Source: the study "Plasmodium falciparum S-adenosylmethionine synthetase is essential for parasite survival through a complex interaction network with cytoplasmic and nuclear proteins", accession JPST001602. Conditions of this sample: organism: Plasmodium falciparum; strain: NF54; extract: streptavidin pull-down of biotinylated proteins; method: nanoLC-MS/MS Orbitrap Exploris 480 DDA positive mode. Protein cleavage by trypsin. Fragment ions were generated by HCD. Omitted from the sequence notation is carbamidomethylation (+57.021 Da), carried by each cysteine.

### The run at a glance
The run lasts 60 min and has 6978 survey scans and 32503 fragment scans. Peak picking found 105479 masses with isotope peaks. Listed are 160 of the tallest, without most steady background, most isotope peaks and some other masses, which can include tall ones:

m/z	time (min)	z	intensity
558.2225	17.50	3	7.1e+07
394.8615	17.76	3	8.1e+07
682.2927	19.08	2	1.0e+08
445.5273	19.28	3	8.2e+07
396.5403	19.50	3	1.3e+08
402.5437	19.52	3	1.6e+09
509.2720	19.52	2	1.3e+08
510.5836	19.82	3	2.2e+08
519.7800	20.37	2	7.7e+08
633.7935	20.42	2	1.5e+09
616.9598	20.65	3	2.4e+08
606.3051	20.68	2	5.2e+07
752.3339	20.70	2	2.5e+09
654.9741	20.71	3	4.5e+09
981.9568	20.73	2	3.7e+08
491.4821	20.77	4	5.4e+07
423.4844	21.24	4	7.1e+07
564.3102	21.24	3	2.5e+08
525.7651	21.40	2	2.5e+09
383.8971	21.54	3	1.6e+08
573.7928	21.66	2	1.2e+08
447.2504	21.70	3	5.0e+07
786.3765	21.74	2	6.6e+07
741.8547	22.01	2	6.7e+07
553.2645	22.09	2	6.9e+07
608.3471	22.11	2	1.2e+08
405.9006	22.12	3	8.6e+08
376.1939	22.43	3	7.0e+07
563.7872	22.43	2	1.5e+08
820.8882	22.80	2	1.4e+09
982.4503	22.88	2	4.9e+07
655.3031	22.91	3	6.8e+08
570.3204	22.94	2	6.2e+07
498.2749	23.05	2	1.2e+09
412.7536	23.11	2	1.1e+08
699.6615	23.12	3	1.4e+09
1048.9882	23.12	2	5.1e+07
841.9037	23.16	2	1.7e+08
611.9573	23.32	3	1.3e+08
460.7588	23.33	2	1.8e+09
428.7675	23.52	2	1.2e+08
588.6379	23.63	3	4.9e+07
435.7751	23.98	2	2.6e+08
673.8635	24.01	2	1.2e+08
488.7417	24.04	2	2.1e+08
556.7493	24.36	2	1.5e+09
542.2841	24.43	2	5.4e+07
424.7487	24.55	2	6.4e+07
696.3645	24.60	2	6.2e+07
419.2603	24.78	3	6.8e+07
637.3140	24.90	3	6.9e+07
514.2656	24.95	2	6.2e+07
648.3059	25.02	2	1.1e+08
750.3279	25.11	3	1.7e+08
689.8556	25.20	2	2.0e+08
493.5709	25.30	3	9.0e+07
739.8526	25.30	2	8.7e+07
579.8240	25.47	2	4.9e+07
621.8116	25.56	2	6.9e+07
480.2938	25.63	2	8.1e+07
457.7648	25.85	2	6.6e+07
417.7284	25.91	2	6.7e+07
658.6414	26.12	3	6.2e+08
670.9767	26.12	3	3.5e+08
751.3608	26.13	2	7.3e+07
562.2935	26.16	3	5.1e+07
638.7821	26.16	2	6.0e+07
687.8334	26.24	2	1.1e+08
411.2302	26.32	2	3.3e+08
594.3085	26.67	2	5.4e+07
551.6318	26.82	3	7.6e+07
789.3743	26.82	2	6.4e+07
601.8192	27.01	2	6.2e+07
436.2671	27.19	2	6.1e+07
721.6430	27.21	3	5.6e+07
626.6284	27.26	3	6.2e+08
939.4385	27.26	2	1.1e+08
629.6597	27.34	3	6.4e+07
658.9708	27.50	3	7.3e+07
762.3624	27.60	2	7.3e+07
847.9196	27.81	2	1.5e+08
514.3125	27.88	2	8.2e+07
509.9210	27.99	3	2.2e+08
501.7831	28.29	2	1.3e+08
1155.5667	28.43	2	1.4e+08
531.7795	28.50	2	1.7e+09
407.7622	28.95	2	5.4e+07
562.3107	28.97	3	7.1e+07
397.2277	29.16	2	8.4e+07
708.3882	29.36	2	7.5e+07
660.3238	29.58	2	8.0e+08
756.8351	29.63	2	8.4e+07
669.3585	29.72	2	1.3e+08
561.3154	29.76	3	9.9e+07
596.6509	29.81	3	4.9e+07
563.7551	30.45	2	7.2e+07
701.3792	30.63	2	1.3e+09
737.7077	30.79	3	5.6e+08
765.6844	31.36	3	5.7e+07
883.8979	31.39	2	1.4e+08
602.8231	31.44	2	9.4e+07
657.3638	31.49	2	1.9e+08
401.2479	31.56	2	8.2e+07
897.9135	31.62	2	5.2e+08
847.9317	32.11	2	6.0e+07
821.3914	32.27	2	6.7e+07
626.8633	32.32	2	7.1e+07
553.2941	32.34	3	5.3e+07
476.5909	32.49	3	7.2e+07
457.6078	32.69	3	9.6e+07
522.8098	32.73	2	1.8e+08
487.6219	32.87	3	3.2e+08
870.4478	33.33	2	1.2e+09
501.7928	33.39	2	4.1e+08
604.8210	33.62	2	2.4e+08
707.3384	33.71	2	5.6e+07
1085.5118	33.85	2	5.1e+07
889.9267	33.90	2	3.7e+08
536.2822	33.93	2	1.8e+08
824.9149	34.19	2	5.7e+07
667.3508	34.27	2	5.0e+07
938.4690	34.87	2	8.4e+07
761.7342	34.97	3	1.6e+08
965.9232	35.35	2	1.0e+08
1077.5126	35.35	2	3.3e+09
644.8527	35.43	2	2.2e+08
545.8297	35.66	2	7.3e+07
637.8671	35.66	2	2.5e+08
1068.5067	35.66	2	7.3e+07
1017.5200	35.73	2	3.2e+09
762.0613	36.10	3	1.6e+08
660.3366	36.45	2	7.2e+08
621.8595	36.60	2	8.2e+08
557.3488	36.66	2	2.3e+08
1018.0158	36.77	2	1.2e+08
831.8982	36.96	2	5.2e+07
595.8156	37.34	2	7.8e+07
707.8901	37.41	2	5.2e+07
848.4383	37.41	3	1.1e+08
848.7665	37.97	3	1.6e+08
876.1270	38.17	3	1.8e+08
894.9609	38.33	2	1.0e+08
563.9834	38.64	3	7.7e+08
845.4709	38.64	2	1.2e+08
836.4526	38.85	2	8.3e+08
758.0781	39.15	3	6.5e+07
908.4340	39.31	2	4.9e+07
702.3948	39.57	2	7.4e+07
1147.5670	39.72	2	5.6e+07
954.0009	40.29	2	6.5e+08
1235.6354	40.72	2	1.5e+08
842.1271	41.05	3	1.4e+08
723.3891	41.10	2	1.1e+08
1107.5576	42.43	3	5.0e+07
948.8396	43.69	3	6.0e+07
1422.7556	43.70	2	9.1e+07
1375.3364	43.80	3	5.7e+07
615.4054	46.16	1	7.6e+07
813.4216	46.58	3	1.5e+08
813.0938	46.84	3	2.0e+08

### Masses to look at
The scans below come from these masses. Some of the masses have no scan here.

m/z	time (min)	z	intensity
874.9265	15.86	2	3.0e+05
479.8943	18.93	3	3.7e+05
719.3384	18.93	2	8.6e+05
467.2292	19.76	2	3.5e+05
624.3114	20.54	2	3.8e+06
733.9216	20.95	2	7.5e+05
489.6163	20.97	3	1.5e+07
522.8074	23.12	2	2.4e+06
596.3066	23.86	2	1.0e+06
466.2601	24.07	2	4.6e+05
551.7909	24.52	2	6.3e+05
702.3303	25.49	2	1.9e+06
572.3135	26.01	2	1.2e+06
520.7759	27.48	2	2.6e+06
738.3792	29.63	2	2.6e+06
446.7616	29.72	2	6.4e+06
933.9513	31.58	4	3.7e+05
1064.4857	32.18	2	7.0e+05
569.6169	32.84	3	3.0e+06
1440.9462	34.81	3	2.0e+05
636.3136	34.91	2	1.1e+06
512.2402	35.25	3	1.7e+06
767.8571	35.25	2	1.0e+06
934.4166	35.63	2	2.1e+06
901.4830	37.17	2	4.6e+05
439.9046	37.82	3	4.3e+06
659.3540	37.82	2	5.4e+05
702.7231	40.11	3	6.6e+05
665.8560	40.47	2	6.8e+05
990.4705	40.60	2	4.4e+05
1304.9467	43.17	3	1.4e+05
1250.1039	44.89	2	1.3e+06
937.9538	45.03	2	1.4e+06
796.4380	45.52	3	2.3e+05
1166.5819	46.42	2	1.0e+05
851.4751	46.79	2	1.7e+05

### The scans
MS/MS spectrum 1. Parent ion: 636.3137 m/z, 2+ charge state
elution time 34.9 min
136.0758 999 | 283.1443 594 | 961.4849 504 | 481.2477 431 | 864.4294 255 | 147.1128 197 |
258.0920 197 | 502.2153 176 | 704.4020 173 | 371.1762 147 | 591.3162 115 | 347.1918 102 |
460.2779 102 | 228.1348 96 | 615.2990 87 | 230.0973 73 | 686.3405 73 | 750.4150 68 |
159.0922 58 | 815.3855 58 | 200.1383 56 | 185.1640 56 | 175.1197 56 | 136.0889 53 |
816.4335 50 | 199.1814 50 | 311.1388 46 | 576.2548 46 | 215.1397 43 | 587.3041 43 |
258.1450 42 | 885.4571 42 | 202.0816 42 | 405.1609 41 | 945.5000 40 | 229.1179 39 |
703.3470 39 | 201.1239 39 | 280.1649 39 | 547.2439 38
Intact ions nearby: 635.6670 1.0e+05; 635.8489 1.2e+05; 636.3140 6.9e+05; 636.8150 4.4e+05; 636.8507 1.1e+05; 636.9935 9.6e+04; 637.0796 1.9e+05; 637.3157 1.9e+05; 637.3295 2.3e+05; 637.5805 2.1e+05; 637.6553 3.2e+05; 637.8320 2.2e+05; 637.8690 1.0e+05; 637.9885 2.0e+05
Peak assignments: 147.11 y1 +K, 347.19 y3 +AE, 460.28 y4 +I, 591.32 y5 +M, 704.40 y6 +L, 864.43 y7 +C, 961.48 y8 +P, 481.25 y8^2, 311.14 b2 +YF, 258.15 y2-18, 283.14 a2, 230.10 PC-28 internal, 258.09 PC internal, 371.18 PCL internal, 405.16 FPC internal, 502.22 PCLM internal, 615.30 PCLMI internal, 686.34 PCLMIA internal, 136.08 Imm-Y
Likeliest peptide: YFPCLMIAEK
Posterior probability: 99%

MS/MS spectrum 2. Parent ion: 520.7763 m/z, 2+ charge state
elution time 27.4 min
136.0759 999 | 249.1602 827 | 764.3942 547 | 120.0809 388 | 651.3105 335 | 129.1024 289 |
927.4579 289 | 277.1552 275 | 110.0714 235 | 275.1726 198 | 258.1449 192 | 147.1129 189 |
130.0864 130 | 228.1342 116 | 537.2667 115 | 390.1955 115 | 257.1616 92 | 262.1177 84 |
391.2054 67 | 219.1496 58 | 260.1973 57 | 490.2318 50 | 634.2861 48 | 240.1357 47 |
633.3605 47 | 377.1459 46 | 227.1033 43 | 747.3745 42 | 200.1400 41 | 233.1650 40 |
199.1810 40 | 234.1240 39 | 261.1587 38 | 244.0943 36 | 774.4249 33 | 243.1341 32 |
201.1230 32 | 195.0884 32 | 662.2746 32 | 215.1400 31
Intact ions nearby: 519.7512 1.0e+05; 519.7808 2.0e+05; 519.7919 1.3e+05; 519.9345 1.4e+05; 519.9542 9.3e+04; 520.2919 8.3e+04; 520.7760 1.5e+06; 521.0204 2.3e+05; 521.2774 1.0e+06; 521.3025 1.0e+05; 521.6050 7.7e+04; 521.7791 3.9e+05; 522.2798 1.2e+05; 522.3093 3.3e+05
Peak assignments: 147.11 y1 +K, 275.17 y2 +Q, 390.20 y3 +D, 537.27 y4 +F, 651.31 y5 +N, 764.39 y6 +I, 927.46 y7 +Y, 277.16 b2 +IY, 129.10 y1-18, 130.09 y1-17, 257.16 y2-18, 258.14 y2-17, 634.29 y5-17, 747.37 y6-17, 249.16 a2, 200.14 IN-28 internal, 228.13 IN internal, 234.12 NF-28 internal, 244.09 DQ internal, 262.12 NF internal, 377.15 NFD internal, 490.23 INFD internal, 120.08 Imm-F, 136.08 Imm-Y
Likeliest peptide: IYINFDQK
Posterior probability: 99%

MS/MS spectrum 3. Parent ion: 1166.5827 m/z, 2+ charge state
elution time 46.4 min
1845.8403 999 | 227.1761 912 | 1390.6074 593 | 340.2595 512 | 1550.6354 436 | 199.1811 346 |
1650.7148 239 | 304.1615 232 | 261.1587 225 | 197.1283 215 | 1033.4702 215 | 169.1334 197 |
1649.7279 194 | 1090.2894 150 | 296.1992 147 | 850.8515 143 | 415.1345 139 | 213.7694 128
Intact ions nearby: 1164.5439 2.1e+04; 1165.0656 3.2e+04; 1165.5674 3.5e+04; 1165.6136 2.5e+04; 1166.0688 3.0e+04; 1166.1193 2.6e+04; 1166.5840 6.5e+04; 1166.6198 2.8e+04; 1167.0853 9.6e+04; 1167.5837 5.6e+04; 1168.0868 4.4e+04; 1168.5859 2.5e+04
Peak assignments: 304.16 y2 +ER, 1033.47 y8, 1390.61 y11 +PEM, 1550.64 y12 +C, 1845.84 y15 +PVV, 227.18 b2 +IL, 340.26 b3 +L, 199.18 a2, 169.13 PV-28 internal, 197.13 PV internal, 261.16 LF internal, 296.20 PVV internal
Likeliest peptide: ILLFPVVCPEMWTNNVDER
Posterior probability: 90%

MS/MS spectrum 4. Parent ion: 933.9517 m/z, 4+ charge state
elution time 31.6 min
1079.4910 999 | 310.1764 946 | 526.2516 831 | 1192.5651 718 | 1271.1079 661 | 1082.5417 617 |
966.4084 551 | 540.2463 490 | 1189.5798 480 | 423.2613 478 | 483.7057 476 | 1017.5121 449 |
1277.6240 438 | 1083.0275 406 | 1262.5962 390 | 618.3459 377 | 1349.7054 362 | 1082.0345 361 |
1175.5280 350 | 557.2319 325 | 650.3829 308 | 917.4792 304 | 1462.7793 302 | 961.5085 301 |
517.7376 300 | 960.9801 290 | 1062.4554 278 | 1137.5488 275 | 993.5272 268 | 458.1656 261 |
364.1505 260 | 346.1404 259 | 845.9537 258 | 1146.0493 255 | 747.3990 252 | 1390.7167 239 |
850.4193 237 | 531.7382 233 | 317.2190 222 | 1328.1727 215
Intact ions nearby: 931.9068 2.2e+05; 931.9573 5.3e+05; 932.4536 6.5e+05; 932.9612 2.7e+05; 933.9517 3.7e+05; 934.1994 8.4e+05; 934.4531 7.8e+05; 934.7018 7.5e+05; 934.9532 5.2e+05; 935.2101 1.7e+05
Peak assignments: 310.18 y2 +YK, 423.26 y3 +I, 650.38 y5 +NI, 993.53 y8 +DDI, 1349.71 y11 +NNK, 1462.78 y12 +L, 845.95 y14^2 +DL, 1017.51 y17^2 +NND, 1082.03 y18^2 +E, 1146.05 y19^2 +Q, 1189.58 y20^2 +S, 1271.11 y21^2 +Y, 458.17 b4, 557.23 b5 +V, 966.41 b9, 483.71 b9^2, 1079.49 b10 +I, 540.25 b10^2, 1192.57 b11 +I, 1137.55 y19-17^2, 1262.60 y21-17^2, 1062.46 b10-17, 531.74 b10-17^2, 1082.54 y18^2 isotope
Likeliest peptide: NDNNVGTHNIIYSQENNDDLLNNKDDINIIYK
Posterior probability: 99%

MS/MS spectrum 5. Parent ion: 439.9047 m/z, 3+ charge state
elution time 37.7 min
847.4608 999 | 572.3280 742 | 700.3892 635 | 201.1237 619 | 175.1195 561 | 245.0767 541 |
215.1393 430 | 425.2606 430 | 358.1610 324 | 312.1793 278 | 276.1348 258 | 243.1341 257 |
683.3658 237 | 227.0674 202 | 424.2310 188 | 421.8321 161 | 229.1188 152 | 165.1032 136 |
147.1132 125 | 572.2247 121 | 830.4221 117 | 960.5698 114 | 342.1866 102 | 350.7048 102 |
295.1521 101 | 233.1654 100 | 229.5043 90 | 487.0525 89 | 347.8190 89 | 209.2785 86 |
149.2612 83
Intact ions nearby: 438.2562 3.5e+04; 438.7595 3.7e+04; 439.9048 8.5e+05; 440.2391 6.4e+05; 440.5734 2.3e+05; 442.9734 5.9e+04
Peak assignments: 175.12 y1 +R, 312.18 y2 +H, 425.26 y3 +L, 572.33 y4 +F, 700.39 y5 +Q, 350.70 y5^2, 847.46 y6 +F, 424.23 y6^2, 243.13 b2 +IE, 358.16 b3 +D, 295.15 y2-17, 683.37 y5-17, 342.19 y5-17^2, 830.42 y6-17, 215.14 a2, 201.12 DI-28 internal, 227.07 ED-18 internal, 229.12 DI internal, 245.08 ED internal, 276.13 FQ internal
Likeliest peptide: IEDIFQFLHR
Posterior probability: 99%

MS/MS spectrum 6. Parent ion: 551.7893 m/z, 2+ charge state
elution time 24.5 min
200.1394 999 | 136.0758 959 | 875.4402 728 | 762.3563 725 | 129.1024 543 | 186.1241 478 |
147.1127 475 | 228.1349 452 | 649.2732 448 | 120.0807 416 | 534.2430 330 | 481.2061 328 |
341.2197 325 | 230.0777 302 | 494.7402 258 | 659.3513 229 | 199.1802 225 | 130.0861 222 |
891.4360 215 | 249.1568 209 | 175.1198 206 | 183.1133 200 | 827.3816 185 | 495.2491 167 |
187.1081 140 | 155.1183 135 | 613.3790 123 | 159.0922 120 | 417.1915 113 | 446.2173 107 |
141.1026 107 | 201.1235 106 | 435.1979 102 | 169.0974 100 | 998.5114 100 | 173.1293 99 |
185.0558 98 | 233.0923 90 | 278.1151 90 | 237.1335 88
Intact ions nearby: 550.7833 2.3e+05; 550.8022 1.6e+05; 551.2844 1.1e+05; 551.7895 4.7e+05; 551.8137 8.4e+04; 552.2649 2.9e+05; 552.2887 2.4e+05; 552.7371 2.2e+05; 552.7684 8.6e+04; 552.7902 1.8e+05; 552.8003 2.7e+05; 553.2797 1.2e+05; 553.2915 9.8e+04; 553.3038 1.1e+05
Peak assignments: 175.12 y1 +R, 534.24 y4 +QAC, 649.27 y5 +D, 762.36 y6 +I, 875.44 y7 +L, 228.13 b2 +NL, 341.22 b3 +L, 200.14 a2
Likeliest peptide: NLLIDQACR
Posterior probability: 99%

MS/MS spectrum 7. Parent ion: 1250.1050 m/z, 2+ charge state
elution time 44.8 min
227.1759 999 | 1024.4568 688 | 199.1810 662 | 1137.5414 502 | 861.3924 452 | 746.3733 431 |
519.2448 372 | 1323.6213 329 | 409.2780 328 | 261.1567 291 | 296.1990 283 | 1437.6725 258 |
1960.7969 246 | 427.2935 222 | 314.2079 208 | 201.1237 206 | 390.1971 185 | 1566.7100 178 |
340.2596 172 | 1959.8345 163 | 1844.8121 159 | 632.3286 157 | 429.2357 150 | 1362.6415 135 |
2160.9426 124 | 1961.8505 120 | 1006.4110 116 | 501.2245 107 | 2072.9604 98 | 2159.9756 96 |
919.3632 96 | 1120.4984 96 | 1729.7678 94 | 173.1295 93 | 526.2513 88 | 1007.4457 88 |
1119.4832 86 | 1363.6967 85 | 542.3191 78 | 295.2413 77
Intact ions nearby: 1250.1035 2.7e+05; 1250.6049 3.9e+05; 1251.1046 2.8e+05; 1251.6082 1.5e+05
Peak assignments: 261.16 y2 +NK, 390.20 y3 +E, 519.24 y4 +E, 632.33 y5 +I, 746.37 y6 +N, 861.39 y7 +D, 1024.46 y8 +Y, 1137.54 y9 +L, 1323.62 y10 +W, 1437.67 y11 +N, 1566.71 y12 +E, 1729.77 y13 +Y, 1844.81 y14 +D, 1959.83 y15 +D, 2159.98 y17 +SL, 227.18 b2 +IL, 340.26 b3 +L, 427.29 b4 +S, 1362.64 b11, 501.22 y4-18, 1007.45 y8-17, 1120.50 y9-17, 409.28 b4-18, 199.18 a2, 173.13 LS-28 internal, 201.12 LS internal, 296.20 LLS-18 internal, 314.21 LLS internal, 429.24 LSLD internal
Likeliest peptide: ILLSLDDYENWLYDNIEENK
Posterior probability: 99%

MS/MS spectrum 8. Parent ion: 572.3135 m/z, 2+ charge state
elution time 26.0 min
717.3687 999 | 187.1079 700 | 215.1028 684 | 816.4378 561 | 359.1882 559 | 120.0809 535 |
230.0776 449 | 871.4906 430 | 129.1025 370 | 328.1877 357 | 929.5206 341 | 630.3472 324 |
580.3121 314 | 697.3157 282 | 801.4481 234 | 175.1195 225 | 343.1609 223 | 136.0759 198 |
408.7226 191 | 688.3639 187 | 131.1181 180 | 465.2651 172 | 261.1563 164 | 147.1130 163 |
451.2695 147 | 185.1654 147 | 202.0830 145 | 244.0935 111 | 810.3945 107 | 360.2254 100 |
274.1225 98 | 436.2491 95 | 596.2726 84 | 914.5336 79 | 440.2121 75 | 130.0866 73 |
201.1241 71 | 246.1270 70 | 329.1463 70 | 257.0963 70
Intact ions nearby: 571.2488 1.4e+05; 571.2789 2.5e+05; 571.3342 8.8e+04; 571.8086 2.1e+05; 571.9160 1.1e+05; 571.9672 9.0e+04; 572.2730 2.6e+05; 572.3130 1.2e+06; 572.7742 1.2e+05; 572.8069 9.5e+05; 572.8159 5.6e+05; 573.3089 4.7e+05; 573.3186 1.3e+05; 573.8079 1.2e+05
Peak assignments: 175.12 y1 +R, 451.27 y3 +YL, 580.31 y4 +E, 717.37 y5 +H, 359.19 y5^2, 816.44 y6 +V, 408.72 y6^2, 929.52 y7 +L, 465.27 y7^2, 215.10 b2 +DV, 328.19 b3 +L, 187.11 a2, 136.08 Imm-Y
Likeliest peptide: DVLVHEYLR
Posterior probability: 99%

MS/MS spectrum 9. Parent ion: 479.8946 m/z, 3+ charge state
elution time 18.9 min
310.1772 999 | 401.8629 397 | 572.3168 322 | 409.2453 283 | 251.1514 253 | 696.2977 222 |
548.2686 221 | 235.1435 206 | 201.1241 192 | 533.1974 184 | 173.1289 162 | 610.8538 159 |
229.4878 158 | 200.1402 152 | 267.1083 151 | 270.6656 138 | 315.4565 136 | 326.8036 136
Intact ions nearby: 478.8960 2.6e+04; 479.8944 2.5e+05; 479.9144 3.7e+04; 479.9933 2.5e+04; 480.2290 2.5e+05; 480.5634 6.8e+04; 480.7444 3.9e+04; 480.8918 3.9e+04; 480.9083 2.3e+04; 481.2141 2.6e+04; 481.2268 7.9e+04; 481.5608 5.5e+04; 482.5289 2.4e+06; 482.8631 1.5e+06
Peak assignments: 310.18 y2 +YK, 409.25 y3 +V, 572.32 y4 +Y, 548.27 y8^2, 251.15 LH internal, 267.11 HE internal
Likeliest peptide: NDLHEEQYVYK
Posterior probability: 90%

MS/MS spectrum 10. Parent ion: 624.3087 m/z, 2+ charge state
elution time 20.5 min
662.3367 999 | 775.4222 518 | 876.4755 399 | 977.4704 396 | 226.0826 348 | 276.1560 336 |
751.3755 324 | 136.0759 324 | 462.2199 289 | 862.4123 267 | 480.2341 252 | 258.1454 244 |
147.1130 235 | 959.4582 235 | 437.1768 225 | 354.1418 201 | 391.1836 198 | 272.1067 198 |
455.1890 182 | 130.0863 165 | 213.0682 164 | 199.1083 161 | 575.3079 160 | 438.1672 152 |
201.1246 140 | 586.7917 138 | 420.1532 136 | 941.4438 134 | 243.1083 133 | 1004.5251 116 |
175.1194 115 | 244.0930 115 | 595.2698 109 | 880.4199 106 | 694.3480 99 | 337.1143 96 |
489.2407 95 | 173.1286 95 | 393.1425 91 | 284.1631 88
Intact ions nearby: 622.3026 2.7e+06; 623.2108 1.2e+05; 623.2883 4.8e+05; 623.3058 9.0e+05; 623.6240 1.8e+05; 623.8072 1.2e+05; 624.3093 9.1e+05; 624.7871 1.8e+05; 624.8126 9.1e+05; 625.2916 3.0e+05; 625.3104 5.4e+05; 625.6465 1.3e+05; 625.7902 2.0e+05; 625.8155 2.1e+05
Peak assignments: 147.11 y1 +K, 276.16 y2 +E, 391.18 y3 +D, 462.22 y4 +A, 575.31 y5 +L, 662.34 y6 +S, 775.42 y7 +I, 876.48 y8 +T, 1004.53 y9 +Q, 244.09 b2 +EN, 130.09 y1-17, 258.15 y2-18, 226.08 b2-18, 354.14 b3-18, 455.19 b4-18, 173.13 IS-28 internal, 201.12 IS internal, 243.11 NQ internal
Likeliest peptide: ENQTISLADEK
Posterior probability: 99%

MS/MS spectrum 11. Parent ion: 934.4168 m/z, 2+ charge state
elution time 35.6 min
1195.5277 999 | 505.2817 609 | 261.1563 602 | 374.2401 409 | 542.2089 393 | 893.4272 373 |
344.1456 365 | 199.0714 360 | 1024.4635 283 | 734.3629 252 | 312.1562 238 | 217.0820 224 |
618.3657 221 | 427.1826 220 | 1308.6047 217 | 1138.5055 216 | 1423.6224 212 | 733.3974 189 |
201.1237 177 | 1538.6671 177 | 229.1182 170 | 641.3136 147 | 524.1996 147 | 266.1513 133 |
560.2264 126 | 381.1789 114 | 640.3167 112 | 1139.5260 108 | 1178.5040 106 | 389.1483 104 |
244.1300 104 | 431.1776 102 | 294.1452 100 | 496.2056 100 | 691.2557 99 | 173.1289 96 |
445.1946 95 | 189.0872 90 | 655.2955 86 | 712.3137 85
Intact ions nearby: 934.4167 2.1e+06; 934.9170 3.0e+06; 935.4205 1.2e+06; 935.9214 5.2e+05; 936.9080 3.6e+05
Peak assignments: 261.16 y2 +NK, 374.24 y3 +L, 505.28 y4 +M, 618.37 y5 +I, 733.40 y6 +D, 893.43 y7 +C, 1024.46 y8 +M, 1138.51 y9 +N, 1195.53 y10 +G, 1308.60 y11 +L, 1538.67 y13 +DD, 217.08 b2 +ES, 445.19 b4 +LD, 560.23 b5 +D, 244.13 y2-17, 1178.50 y10-17, 199.07 b2-18, 312.16 b3-18, 427.18 b4-18, 542.21 b5-18, 655.30 b6-18, 189.09 a2, 173.13 SL-28 internal, 201.12 SL internal, 229.12 LD internal, 344.15 LDD internal, 389.15 CDI internal, 431.18 SLDD internal
Likeliest peptide: ESLDDLGNMCDIMLNK
Posterior probability: 99%

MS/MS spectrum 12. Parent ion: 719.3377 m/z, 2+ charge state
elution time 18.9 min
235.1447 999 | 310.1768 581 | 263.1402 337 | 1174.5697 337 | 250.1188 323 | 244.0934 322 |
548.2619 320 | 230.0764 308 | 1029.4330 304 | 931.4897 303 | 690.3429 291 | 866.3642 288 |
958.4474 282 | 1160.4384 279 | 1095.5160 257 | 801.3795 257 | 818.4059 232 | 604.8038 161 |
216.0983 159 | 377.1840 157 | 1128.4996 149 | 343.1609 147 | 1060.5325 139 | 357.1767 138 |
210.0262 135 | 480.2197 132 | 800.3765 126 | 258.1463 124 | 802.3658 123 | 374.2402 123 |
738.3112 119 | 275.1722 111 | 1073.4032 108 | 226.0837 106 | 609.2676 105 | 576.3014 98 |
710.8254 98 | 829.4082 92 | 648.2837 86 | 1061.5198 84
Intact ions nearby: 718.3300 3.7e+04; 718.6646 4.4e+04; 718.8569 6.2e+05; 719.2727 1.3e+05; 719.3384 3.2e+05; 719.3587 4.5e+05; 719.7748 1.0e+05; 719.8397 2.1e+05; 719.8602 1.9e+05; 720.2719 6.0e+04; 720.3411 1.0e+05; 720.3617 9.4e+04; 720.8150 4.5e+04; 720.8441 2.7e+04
Peak assignments: 310.18 y2 +YK, 829.41 y6, 958.45 y7 +E, 1095.52 y8 +H, 548.26 y8^2, 604.80 y9^2 +L, 230.08 b2 +ND, 343.16 b3 +L, 480.22 b4 +H, 609.27 b5 +E, 738.31 b6 +E, 866.36 b7 +Q, 1029.43 b8 +Y, 1128.50 b9 +V, 710.83 parent-17^2
Likeliest peptide: NDLHEEQYVYK
Posterior probability: 99%
Probable second peptide in the scan: YVNELQNSDVQK (2+, m/z 718.86): 263.14 b2, 275.17 y2, 374.24 y3, 377.18 b3, 576.30 y5, 690.34 y6, 818.41 y7, 931.49 y8, 1060.53 y9, 1174.57 y10

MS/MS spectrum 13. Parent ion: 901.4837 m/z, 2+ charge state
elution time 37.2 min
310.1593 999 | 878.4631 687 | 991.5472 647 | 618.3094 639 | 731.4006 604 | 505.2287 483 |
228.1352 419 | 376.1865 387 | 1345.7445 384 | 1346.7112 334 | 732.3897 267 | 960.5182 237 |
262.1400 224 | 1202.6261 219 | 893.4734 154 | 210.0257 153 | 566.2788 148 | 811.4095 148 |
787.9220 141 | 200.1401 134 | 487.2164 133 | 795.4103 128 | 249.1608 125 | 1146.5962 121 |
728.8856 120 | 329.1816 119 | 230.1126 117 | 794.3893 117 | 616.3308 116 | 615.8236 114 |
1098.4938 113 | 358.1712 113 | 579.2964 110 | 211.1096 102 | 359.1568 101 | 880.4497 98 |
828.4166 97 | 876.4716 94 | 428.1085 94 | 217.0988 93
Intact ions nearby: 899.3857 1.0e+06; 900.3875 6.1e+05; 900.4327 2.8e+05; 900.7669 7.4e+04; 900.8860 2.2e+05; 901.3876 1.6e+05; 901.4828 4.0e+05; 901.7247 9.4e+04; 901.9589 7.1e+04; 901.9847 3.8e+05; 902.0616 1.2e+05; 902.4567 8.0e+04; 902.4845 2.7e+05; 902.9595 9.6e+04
Peak assignments: 262.14 y2 +DK, 376.19 y3 +N, 505.23 y4 +E, 618.31 y5 +L, 731.40 y6 +L, 878.46 y7 +F, 991.55 y8 +L, 1345.74 y9 +K(+226.08), 787.92 y11^2 +TQ, 228.14 b2 +LN, 329.18 b3 +T, 811.41 b5 +QK(+226.08), 828.42 b12^2, 358.17 y3-18, 359.16 y3-17, 487.22 y4-18, 728.89 y10-17^2, 211.11 b2-17, 794.39 b5-17, 200.14 a2, 230.11 TQ internal
Likeliest peptide: LNTQK(+226.08)LFLLENDK
Posterior probability: 90%

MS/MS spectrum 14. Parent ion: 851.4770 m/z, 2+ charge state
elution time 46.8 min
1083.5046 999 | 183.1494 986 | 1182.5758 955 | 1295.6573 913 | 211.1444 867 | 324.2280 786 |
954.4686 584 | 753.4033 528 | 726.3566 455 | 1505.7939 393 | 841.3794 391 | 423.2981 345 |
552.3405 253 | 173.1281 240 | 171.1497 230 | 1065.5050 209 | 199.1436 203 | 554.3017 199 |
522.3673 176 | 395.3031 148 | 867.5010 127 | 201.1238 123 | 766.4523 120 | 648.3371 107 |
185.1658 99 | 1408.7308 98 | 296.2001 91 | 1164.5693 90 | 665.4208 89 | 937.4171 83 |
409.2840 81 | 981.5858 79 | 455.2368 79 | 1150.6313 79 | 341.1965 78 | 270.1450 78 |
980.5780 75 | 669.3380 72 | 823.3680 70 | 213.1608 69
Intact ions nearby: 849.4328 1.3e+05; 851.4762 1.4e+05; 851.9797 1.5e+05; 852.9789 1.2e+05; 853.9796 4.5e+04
Peak assignments: 766.45 y6, 867.50 y7 +T, 980.58 y8 +I, 201.12 b2 +TV, 270.15 b3-18, 173.13 a2, 981.59 y8 isotope
Likeliest peptide: TVSFSSLITPLFVYK
Posterior probability: 90%

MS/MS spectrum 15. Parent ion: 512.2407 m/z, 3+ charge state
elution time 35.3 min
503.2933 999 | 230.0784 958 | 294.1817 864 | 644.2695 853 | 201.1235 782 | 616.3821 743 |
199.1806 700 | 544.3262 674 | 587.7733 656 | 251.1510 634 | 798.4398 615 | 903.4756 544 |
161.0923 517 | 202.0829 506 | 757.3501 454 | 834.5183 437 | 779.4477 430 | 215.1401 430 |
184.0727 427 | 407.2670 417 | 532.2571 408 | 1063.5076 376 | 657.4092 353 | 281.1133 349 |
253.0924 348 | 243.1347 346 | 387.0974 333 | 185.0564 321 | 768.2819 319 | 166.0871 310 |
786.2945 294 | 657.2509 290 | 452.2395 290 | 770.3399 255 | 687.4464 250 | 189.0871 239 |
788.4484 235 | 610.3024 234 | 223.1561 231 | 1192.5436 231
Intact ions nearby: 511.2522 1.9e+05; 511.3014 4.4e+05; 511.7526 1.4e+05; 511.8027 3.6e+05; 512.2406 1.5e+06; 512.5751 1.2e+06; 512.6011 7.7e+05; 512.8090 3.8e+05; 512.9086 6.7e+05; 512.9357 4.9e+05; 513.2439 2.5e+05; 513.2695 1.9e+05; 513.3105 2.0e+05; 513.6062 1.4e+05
Peak assignments: 294.18 y2 +FK, 407.27 y3 +I, 544.33 y4 +H, 657.41 y5 +L, 788.45 y6 +M, 903.48 y7 +D, 452.24 y7^2, 1063.51 y8 +C, 532.26 y8^2, 1192.54 y9 +E, 230.08 b2 +ND, 587.77 y9-18^2, 202.08 a2
Likeliest peptide: NDIECDMLHIFK
Posterior probability: 99%

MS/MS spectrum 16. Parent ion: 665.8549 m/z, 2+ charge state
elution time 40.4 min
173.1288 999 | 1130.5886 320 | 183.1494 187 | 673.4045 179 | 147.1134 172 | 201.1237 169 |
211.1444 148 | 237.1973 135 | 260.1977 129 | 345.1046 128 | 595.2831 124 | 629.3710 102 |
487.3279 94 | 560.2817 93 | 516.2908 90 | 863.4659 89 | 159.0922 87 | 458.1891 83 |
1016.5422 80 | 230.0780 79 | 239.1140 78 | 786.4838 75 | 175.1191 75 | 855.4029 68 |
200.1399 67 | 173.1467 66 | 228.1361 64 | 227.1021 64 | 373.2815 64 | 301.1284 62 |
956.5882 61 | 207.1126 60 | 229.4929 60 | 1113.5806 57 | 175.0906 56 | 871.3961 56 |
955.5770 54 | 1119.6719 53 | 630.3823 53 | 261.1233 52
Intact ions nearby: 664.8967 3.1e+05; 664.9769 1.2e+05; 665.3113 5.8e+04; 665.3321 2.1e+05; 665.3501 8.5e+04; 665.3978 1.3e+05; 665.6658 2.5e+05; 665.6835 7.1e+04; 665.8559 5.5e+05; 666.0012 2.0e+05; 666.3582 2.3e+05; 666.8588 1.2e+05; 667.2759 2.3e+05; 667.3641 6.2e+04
Peak assignments: 147.11 y1 +K, 260.20 y2 +L, 373.28 y3 +I, 487.33 y4 +N, 673.40 y5 +W, 786.48 y6 +I, 1016.54 y8 +DD, 1130.59 y9 +N, 201.12 b2 +SI, 173.13 a2, 200.14 IN-28 internal, 228.14 IN internal, 230.08 ND internal, 301.13 WN internal, 345.10 NDD internal, 458.19 INDD internal, 159.09 Imm-W
Likeliest peptide: SINDDIWNILK
Posterior probability: 99%

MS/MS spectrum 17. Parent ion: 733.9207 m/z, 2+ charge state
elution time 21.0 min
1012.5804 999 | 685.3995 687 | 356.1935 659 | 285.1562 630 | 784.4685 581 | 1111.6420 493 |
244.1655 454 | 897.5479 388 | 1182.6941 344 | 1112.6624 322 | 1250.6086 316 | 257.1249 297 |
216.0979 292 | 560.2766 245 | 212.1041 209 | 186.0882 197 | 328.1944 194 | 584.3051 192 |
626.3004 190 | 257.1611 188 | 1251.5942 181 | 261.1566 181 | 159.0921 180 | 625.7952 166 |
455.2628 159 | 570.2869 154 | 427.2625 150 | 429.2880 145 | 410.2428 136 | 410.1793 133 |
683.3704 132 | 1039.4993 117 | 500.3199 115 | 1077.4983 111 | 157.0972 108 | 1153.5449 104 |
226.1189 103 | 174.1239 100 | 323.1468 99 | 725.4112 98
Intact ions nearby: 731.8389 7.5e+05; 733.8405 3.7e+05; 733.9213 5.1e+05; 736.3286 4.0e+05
Peak assignments: 244.17 y2 +PK, 500.32 y5 +AGK, 685.40 y7 +GQ, 784.47 y8 +V, 897.55 y9 +I, 1012.58 y10 +D, 1111.64 y11 +V, 1182.69 y12 +A, 157.10 b2 +VG, 285.16 b3 +Q, 356.19 b4 +A, 455.26 b5 +V, 570.29 b6 +D, 683.37 b7 +I, 257.16 a3, 725.41 parent-17^2, 186.09 GQ internal, 257.12 GQA internal
Likeliest peptide: VGQAVDIVGQAGKPK
Posterior probability: 99%

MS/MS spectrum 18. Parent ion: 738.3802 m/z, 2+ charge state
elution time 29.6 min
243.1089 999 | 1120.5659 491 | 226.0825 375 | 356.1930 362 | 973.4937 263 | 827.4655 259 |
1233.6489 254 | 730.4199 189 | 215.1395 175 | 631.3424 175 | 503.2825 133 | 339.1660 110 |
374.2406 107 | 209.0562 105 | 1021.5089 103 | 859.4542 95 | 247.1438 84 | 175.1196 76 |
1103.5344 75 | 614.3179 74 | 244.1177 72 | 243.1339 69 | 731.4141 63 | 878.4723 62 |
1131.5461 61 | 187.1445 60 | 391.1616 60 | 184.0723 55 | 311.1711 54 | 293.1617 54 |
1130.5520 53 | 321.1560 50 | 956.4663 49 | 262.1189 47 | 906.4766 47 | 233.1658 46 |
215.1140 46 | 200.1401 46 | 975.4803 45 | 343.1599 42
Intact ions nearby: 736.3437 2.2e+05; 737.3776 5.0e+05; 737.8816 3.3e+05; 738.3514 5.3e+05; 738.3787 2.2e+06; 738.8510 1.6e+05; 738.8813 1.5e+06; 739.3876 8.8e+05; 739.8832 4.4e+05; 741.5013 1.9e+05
Peak assignments: 374.24 y3 +NLK, 503.28 y4 +E, 631.34 y5 +Q, 859.45 y7 +EV, 973.49 y8 +N, 1120.57 y9 +F, 1233.65 y10 +I, 243.11 b2 +NQ, 356.19 b3 +I, 614.32 y5-17, 1103.53 y9-17, 226.08 b2-17, 339.17 b3-17, 215.11 a2, 262.12 FN internal, 343.16 NEV internal, 391.16 FNE internal
Likeliest peptide: NQIFNEVQENLK
Posterior probability: 99%

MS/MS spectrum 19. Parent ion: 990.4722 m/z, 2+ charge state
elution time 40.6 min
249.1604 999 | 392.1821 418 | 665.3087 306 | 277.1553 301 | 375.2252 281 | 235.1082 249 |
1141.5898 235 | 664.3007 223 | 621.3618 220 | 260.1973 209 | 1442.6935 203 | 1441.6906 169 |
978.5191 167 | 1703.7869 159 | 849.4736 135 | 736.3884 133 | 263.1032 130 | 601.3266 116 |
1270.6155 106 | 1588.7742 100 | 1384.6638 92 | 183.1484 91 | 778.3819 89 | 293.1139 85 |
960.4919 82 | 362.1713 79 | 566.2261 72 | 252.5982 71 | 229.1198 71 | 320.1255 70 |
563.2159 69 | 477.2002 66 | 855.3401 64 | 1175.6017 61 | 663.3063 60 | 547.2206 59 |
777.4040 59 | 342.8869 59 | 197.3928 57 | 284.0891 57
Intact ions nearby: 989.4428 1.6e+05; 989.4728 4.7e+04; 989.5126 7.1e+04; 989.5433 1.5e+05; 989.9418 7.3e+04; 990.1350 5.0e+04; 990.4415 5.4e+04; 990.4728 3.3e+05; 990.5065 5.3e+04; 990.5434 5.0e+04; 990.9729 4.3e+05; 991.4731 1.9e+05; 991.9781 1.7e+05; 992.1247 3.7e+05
Peak assignments: 260.20 y2 +IK, 375.23 y3 +D, 621.36 y5 +FV, 736.39 y6 +D, 849.47 y7 +L, 978.52 y8 +E, 1141.59 y9 +Y, 1270.62 y10 +E, 1384.66 y11 +N, 1441.69 y12 +G, 1703.79 y14 +DF, 277.16 b2 +YI, 392.18 b3 +D, 249.16 a2, 229.12 ID internal, 235.11 DF-28 internal, 263.10 DF internal, 293.11 EY internal, 320.13 DFG internal, 362.17 DFV internal, 477.20 DFVD internal, 1442.69 y12 isotope
Likeliest peptide: YIDFGNEYELDFVDIK
Posterior probability: 99%

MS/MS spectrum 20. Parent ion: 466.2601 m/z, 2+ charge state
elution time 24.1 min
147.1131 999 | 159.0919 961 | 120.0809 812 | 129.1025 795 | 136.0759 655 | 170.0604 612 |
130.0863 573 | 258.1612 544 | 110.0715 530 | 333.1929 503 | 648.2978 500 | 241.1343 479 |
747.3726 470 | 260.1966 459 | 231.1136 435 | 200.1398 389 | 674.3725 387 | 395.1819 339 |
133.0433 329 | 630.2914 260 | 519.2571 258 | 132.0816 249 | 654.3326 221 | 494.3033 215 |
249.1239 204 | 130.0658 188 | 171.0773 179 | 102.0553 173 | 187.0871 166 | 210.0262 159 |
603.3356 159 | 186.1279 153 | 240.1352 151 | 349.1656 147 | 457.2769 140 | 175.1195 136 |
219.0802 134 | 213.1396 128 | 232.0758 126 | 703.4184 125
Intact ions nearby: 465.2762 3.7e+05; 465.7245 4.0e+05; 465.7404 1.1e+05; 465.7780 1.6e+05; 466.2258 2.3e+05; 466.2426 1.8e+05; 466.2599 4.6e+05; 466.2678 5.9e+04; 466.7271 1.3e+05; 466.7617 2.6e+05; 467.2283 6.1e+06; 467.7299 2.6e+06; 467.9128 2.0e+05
Peak assignments: 147.11 y1 +K, 260.20 y2 +L, 603.34 y5 +EVD, 674.37 y6 +A, 129.10 y1-18, 130.09 y1-17, 240.14 b3-18, 102.06 Imm-E
Likeliest peptide: GSLAEVDLK
Posterior probability: 99%

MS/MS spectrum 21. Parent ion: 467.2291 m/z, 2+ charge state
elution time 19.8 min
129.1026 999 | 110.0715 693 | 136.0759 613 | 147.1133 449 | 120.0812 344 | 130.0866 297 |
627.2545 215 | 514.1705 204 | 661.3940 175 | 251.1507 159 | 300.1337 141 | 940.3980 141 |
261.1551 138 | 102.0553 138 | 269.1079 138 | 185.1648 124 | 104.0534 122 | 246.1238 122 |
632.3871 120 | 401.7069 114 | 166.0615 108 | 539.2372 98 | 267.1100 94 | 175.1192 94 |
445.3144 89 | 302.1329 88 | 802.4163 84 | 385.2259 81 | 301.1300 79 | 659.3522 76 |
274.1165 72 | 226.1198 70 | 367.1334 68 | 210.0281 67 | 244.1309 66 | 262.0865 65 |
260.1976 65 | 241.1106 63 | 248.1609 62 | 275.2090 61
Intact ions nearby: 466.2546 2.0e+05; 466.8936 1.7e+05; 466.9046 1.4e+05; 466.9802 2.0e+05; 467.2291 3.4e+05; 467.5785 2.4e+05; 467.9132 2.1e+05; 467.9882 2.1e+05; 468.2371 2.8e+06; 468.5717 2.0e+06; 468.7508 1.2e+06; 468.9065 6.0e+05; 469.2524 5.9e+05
Peak assignments: 147.11 y1 +K, 260.20 y2 +L, 802.42 y6, 401.71 y6^2, 269.11 b2 +MH, 129.10 y1-18, 130.09 y1-17, 241.11 a2, 102.06 Imm-E, 104.05 Imm-M, 110.07 Imm-H, 120.08 Imm-F
Likeliest peptide: MHEEFLK
Posterior probability: 95%
Probable second peptide in the scan: SCHELITDGLKK (3+, m/z 467.58): 275.21 y2, 445.31 y4, 514.17 b4, 627.25 b5, 661.39 y6

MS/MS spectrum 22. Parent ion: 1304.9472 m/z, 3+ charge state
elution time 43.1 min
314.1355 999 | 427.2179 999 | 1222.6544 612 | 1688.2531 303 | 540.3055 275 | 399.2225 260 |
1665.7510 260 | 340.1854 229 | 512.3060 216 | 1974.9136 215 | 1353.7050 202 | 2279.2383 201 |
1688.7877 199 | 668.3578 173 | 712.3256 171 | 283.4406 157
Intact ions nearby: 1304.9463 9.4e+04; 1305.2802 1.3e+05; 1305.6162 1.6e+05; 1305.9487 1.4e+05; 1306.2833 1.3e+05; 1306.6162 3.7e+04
Peak assignments: 1222.65 y11, 1353.71 y12 +M, 314.14 b3 +SPE, 427.22 b4 +L, 540.31 b5 +I, 668.36 b7 +GA, 399.22 a4, 512.31 a5, 340.19 PEL internal
Likeliest peptide: SPELIGAGDQGIMFGYATDETENYMPLTHHYATLLG
Posterior probability: 60%
Alternatives: none of these (prob. 40%)

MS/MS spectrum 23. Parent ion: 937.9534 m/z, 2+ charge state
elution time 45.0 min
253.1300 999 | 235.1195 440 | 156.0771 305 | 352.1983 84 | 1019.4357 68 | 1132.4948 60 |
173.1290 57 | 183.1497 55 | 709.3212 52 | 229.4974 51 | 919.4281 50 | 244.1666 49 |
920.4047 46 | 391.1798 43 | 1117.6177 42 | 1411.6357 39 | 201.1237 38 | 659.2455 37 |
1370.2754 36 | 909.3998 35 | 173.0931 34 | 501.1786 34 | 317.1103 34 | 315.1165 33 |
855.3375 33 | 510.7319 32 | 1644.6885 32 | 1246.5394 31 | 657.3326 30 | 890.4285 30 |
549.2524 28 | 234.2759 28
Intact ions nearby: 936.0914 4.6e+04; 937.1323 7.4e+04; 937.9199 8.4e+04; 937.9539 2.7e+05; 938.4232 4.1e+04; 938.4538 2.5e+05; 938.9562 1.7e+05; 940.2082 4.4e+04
Peak assignments: 156.08 y1 +H, 253.13 y2 +P, 352.20 y3 +V, 201.12 b2 +VT, 1019.44 b9, 235.12 y2-18, 855.34 b8-17, 173.13 a2, 501.18 PCNE internal
Likeliest peptide: VTGPCNENFIMFLVPH
Posterior probability: 90%

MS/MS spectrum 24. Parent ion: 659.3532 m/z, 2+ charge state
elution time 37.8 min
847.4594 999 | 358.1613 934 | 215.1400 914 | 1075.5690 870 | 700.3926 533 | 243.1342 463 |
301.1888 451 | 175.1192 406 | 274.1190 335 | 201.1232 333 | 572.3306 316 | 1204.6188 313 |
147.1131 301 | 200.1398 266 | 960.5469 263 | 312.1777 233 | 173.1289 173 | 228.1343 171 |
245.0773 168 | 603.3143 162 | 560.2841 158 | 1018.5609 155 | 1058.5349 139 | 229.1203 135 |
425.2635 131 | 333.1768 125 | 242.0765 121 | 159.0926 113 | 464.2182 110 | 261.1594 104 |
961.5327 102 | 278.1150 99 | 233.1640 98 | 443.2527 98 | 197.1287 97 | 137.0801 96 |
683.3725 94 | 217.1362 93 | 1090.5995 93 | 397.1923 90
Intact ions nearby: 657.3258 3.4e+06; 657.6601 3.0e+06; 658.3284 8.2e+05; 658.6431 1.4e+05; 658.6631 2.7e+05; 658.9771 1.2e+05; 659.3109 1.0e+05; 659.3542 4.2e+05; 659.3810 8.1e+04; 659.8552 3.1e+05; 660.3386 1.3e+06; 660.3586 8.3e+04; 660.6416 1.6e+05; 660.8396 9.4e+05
The same neutral mass as scan 5, in a different charge state and at about the same time. Shared peaks include scan 5's b2, b3, y1, y2, y3, y4, y5 and y6.
Peak assignments: 175.12 y1 +R, 312.18 y2 +H, 425.26 y3 +L, 572.33 y4 +F, 700.39 y5 +Q, 847.46 y6 +F, 960.55 y7 +I, 1075.57 y8 +D, 1204.62 y9 +E, 243.13 b2 +IE, 358.16 b3 +D, 1058.53 y8-17, 215.14 a2, 201.12 DI-28 internal, 229.12 DI internal, 233.16 IF-28 internal, 245.08 ED internal, 261.16 IF internal
Likeliest peptide: IEDIFQFLHR
Posterior probability: 99%

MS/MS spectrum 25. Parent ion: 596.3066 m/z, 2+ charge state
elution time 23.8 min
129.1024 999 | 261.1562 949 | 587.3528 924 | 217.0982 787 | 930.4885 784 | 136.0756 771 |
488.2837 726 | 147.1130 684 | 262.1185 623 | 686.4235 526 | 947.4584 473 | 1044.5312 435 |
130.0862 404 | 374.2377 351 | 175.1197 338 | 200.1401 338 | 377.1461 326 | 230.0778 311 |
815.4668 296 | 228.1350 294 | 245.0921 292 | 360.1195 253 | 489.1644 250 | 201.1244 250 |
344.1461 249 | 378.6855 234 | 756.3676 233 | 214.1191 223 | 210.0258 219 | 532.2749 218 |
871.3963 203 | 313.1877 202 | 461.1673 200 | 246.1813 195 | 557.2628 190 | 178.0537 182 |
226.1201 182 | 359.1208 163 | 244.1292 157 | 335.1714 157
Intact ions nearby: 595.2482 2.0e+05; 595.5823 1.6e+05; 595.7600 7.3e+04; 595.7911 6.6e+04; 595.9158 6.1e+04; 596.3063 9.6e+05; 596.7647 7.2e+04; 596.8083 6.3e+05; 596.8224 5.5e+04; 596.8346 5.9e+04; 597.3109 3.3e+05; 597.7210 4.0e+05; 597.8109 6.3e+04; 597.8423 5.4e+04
Peak assignments: 147.11 y1 +K, 261.16 y2 +N, 374.24 y3 +I, 488.28 y4 +N, 587.35 y5 +V, 686.42 y6 +V, 815.47 y7 +E, 930.49 y8 +D, 1044.53 y9 +N, 262.12 b2 +FN, 377.15 b3 +D, 129.10 y1-18, 130.09 y1-17, 244.13 y2-17, 245.09 b2-17, 360.12 b3-17, 489.16 b4-17, 200.14 NI-28 internal, 214.12 VN internal, 228.14 NI internal, 230.08 ND internal, 313.19 VVN internal, 344.15 DEV internal, 359.12 NDE internal
Likeliest peptide: FNDEVVNINK
Posterior probability: 99%

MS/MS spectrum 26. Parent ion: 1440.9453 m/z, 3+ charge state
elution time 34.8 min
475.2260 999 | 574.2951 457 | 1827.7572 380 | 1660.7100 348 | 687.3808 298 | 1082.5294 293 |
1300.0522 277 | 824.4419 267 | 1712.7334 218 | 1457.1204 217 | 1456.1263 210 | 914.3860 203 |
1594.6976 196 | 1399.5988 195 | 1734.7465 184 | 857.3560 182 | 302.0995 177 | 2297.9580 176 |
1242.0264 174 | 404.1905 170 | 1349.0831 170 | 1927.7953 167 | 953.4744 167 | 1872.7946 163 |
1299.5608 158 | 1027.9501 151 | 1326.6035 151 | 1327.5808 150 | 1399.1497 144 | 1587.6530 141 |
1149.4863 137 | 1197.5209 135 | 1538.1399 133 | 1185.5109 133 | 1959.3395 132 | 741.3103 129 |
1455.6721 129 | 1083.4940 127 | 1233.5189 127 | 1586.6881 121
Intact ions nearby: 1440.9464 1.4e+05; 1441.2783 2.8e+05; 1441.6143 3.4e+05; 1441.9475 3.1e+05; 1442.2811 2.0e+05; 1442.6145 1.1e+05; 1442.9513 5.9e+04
Peak assignments: 404.19 y3 +NDR, 475.23 y4 +A, 574.30 y5 +V, 687.38 y6 +L, 824.44 y7 +H, 953.47 y8 +E, 1082.53 y9 +E, 1326.60 y11 +ED, 1712.73 y14 +EQE, 1827.76 y15 +D, 914.39 y15^2, 1027.95 y17^2 +QV, 2297.96 y19 +NE, 1149.49 y19^2, 1242.03 y21^2 +NA, 1299.56 y22^2 +D, 1349.08 y23^2 +V, 1456.13 y25^2 +DV, 1594.70 y27^2 +NY, 741.31 b6, 1959.34 b33^2, 1233.52 y21-17^2, 1927.80 y32-18^2, 302.10 N(+0.98)GE internal, 1300.05 y22^2 isotope
Likeliest peptide: YLN(+0.98)GEYNFMNYDVVDNANEQVDEQEEDEEHLVANDR
Posterior probability: 75%
Alternatives: YLNGEYN(+0.98)FMNYDVVDNANEQVDEQEEDEEHLVANDR (prob. 10%); YLNGEYNFMN(+0.98)YDVVDNANEQVDEQEEDEEHLVANDR (prob. 10%)
The doubt is over which residue is modified.

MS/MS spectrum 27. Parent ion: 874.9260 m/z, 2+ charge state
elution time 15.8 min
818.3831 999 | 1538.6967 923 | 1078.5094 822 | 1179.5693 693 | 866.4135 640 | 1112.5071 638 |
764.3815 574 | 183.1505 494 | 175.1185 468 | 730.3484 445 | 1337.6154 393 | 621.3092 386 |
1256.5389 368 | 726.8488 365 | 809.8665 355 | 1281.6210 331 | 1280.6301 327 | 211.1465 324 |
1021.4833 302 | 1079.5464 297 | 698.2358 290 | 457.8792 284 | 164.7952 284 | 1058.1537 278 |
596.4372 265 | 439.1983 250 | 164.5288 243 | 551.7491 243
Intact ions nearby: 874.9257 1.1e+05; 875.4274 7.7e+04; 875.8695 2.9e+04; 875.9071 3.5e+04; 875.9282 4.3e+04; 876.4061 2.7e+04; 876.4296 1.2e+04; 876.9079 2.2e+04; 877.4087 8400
Peak assignments: 175.12 y1 +R, 764.38 y8, 1021.48 y10 +EQ, 1078.51 y11 +G, 1179.57 y12 +T, 1280.63 y13 +T, 1337.62 y14 +G, 1538.70 y16 +SN, 818.38 y17^2 +P, 211.15 b2 +LP, 809.87 y17-17^2, 1112.51 b12-17, 183.15 a2, 866.41 parent-17^2
Likeliest peptide: LPSNGTTGEQGSSTGTVR
Posterior probability: 99%

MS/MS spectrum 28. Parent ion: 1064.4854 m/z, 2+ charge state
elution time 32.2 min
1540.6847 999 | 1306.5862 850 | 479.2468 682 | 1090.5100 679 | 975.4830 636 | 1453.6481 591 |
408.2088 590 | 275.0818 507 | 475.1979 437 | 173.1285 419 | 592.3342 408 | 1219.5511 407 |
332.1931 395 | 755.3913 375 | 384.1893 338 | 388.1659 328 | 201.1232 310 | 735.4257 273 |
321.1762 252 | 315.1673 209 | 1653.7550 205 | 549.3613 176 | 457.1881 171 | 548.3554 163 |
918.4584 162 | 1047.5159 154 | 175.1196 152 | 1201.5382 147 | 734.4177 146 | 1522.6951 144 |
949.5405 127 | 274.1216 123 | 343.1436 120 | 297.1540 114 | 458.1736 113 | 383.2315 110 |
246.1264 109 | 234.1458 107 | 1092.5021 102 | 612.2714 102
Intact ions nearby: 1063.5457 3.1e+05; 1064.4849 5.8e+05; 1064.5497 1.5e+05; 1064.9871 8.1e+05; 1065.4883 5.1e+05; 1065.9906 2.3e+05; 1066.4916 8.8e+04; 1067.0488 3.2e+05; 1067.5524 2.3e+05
Peak assignments: 234.15 y2 +SK, 321.18 y3 +S, 408.21 y4 +S, 479.25 y5 +A, 592.33 y6 +L, 755.39 y7 +Y, 918.46 y8 +Y, 975.48 y9 +G, 1090.51 y10 +N(+0.98), 1219.55 y11 +E, 1306.59 y12 +S, 1453.65 y13 +F, 1540.68 y14 +S, 1653.76 y15 +L, 201.12 b2 +SL, 315.17 b3 +N, 475.20 b4 +C, 1201.54 y11-18, 1522.70 y14-18, 297.15 b3-18, 457.19 b4-18, 458.17 b4-17, 173.13 a2, 246.13 CL-28 internal, 274.12 CL internal, 275.08 NC internal, 388.17 LNC internal
Likeliest peptide: SLNCLSFSEN(+0.98)GYYLASSSK
Posterior probability: 99%

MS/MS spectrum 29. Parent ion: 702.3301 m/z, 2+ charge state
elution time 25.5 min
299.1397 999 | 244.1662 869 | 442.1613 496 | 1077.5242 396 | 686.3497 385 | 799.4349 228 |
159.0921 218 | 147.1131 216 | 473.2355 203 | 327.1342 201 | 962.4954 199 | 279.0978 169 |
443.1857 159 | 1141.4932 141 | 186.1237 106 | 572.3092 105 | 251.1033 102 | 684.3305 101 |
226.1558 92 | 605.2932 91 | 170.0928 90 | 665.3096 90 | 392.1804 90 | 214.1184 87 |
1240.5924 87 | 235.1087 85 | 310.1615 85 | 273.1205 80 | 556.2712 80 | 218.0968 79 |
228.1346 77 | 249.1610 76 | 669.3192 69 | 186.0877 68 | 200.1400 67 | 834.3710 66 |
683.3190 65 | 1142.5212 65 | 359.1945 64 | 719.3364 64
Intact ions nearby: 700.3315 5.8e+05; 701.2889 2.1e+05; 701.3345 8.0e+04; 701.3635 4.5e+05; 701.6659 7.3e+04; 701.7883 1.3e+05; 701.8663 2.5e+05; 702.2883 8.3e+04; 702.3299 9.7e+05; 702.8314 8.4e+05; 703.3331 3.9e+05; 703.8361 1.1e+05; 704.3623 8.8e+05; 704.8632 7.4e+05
Peak assignments: 147.11 y1 +K, 244.17 y2 +P, 359.19 y3 +D, 473.24 y4 +N, 572.31 y5 +V, 686.35 y6 +N, 799.43 y7 +I, 962.50 y8 +Y, 1077.52 y9 +D, 1240.59 y10 +Y, 327.13 b2 +YY, 442.16 b3 +D, 226.16 y2-18, 669.32 y6-17, 299.14 a2, 186.12 NV-28 internal, 200.14 IN-28 internal, 214.12 NV internal, 228.13 IN internal, 251.10 YD-28 internal, 279.10 YD internal, 392.18 DYI internal
Likeliest peptide: YYDYINVNDPK
Posterior probability: 99%

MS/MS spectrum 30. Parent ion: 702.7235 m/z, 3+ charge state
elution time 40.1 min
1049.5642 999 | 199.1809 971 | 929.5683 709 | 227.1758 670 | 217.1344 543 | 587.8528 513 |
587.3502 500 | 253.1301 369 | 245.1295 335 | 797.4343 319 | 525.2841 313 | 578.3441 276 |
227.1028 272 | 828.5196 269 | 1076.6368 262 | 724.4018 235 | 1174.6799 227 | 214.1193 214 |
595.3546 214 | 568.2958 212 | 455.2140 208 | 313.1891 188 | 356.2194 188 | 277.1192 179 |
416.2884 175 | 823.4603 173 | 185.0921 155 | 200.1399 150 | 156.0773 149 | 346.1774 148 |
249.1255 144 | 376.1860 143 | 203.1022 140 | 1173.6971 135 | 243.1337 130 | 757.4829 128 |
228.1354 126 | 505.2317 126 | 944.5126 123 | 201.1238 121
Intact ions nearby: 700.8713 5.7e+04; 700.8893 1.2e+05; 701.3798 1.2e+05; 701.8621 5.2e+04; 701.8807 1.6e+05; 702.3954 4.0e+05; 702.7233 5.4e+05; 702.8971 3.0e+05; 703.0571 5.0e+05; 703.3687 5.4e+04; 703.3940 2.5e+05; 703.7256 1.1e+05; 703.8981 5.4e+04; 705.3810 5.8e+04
Peak assignments: 156.08 y1 +H, 253.13 y2 +P, 595.35 y5 +ITK, 724.40 y6 +E, 823.46 y7 +V, 1049.56 y9 +PE, 525.28 y9^2, 227.18 b2 +LL, 356.22 b3 +E, 944.51 b8, 199.18 a2, 313.19 VVN internal, 376.19 FEV internal, 455.21 PEVE internal, 505.23 EFEV internal, 568.30 PEVEI internal
Likeliest peptide: LLEFEVVNIPEVEITKPH
Posterior probability: 99%

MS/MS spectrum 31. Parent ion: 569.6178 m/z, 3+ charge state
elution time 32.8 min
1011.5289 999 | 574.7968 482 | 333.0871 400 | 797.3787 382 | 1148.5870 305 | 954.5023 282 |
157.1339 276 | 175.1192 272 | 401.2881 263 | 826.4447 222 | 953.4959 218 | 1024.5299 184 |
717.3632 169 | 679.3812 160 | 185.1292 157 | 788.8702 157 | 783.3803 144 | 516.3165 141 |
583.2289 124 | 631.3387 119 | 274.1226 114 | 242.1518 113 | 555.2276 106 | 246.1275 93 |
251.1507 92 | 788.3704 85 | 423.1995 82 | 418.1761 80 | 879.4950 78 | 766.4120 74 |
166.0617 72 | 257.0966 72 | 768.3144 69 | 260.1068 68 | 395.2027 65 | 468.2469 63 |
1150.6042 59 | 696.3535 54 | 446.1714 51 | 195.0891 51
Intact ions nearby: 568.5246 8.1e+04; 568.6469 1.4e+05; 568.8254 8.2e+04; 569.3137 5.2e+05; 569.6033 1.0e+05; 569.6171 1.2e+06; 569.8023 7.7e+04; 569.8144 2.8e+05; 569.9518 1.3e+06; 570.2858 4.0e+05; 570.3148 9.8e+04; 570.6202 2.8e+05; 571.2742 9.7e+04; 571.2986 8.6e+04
Peak assignments: 175.12 y1 +R, 401.29 y3 +LL, 516.32 y4 +D, 679.38 y5 +Y, 826.44 y6 +F, 954.50 y7 +Q, 1011.53 y8 +G, 1148.59 y9 +H, 574.80 y9^2, 631.34 y10^2 +I, 717.36 y12^2 +GD, 797.38 y13^2 +C, 274.12 b2 +IC, 446.17 b4 +GD, 788.37 y13-18^2, 788.87 y13-17^2, 246.13 a2, 418.18 a4, 195.09 HG internal, 251.15 IH internal, 333.09 CGD internal, 423.20 GDIH internal
Likeliest peptide: ICGDIHGQFYDLLR
Posterior probability: 99%

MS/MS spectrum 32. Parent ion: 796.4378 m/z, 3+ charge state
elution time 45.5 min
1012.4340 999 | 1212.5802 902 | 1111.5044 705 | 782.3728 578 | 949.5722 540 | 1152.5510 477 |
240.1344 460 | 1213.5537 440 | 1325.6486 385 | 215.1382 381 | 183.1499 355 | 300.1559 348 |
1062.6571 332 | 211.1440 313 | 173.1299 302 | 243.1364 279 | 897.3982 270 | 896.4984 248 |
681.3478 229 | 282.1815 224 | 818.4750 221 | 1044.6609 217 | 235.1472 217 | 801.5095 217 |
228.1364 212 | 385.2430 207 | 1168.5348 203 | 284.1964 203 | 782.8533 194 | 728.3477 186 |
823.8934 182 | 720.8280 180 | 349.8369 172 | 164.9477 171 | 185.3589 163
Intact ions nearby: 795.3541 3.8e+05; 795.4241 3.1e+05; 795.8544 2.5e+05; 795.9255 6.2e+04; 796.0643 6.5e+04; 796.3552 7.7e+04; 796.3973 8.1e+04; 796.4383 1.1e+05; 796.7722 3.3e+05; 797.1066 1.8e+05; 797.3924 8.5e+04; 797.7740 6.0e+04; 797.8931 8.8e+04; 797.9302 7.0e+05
Peak assignments: 681.35 y5, 782.37 y6 +T, 897.40 y7 +D, 1012.43 y8 +D, 1111.50 y9 +V, 1212.58 y10 +T, 1325.65 y11 +I, 949.57 b9, 1062.66 b10 +I, 240.13 b2-18, 818.48 b8-18, 1044.66 b10-18, 183.15 PL-28 internal, 211.14 PL internal, 215.14 IT internal, 282.18 PLA internal
Likeliest peptide: EKPLAPLSLIITVDDTCNFLK
Posterior probability: 90%

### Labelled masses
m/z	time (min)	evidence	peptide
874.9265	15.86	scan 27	LPSNGTTGEQGSSTGTVR
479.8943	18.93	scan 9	NDLHEEQYVYK
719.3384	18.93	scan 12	NDLHEEQYVYK
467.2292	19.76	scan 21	MHEEFLK
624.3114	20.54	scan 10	ENQTISLADEK
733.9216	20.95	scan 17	VGQAVDIVGQAGKPK
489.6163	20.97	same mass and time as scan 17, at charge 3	VGQAVDIVGQAGKPK
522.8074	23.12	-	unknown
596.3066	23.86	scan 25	FNDEVVNINK
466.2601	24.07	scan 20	GSLAEVDLK
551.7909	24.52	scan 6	NLLIDQACR
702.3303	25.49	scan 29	YYDYINVNDPK
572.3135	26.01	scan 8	DVLVHEYLR
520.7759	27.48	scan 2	IYINFDQK
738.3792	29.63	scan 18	NQIFNEVQENLK
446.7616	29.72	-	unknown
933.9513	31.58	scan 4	NDNNVGTHNIIYSQENNDDLLNNKDDINIIYK
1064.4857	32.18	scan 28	SLNCLSFSEN(+0.98)GYYLASSSK
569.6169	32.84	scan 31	ICGDIHGQFYDLLR
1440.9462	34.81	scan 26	YLN(+0.98)GEYNFMNYDVVDNANEQVDEQEEDEEHLVANDR (site uncertain)
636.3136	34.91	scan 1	YFPCLMIAEK
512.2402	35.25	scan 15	NDIECDMLHIFK
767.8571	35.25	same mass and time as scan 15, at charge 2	NDIECDMLHIFK
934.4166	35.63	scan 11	ESLDDLGNMCDIMLNK
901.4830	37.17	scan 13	LNTQK(+226.08)LFLLENDK
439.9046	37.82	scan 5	IEDIFQFLHR
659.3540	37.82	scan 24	IEDIFQFLHR
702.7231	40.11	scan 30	LLEFEVVNIPEVEITKPH
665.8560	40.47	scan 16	SINDDIWNILK
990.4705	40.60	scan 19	YIDFGNEYELDFVDIK
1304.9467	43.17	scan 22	SPELIGAGDQGIMFGYATDETENYMPLTHHYATLLG (uncertain)
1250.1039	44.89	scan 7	ILLSLDDYENWLYDNIEENK
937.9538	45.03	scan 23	VTGPCNENFIMFLVPH
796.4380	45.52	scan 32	EKPLAPLSLIITVDDTCNFLK
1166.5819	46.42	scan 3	ILLFPVVCPEMWTNNVDER
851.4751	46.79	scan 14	TVSFSSLITPLFVYK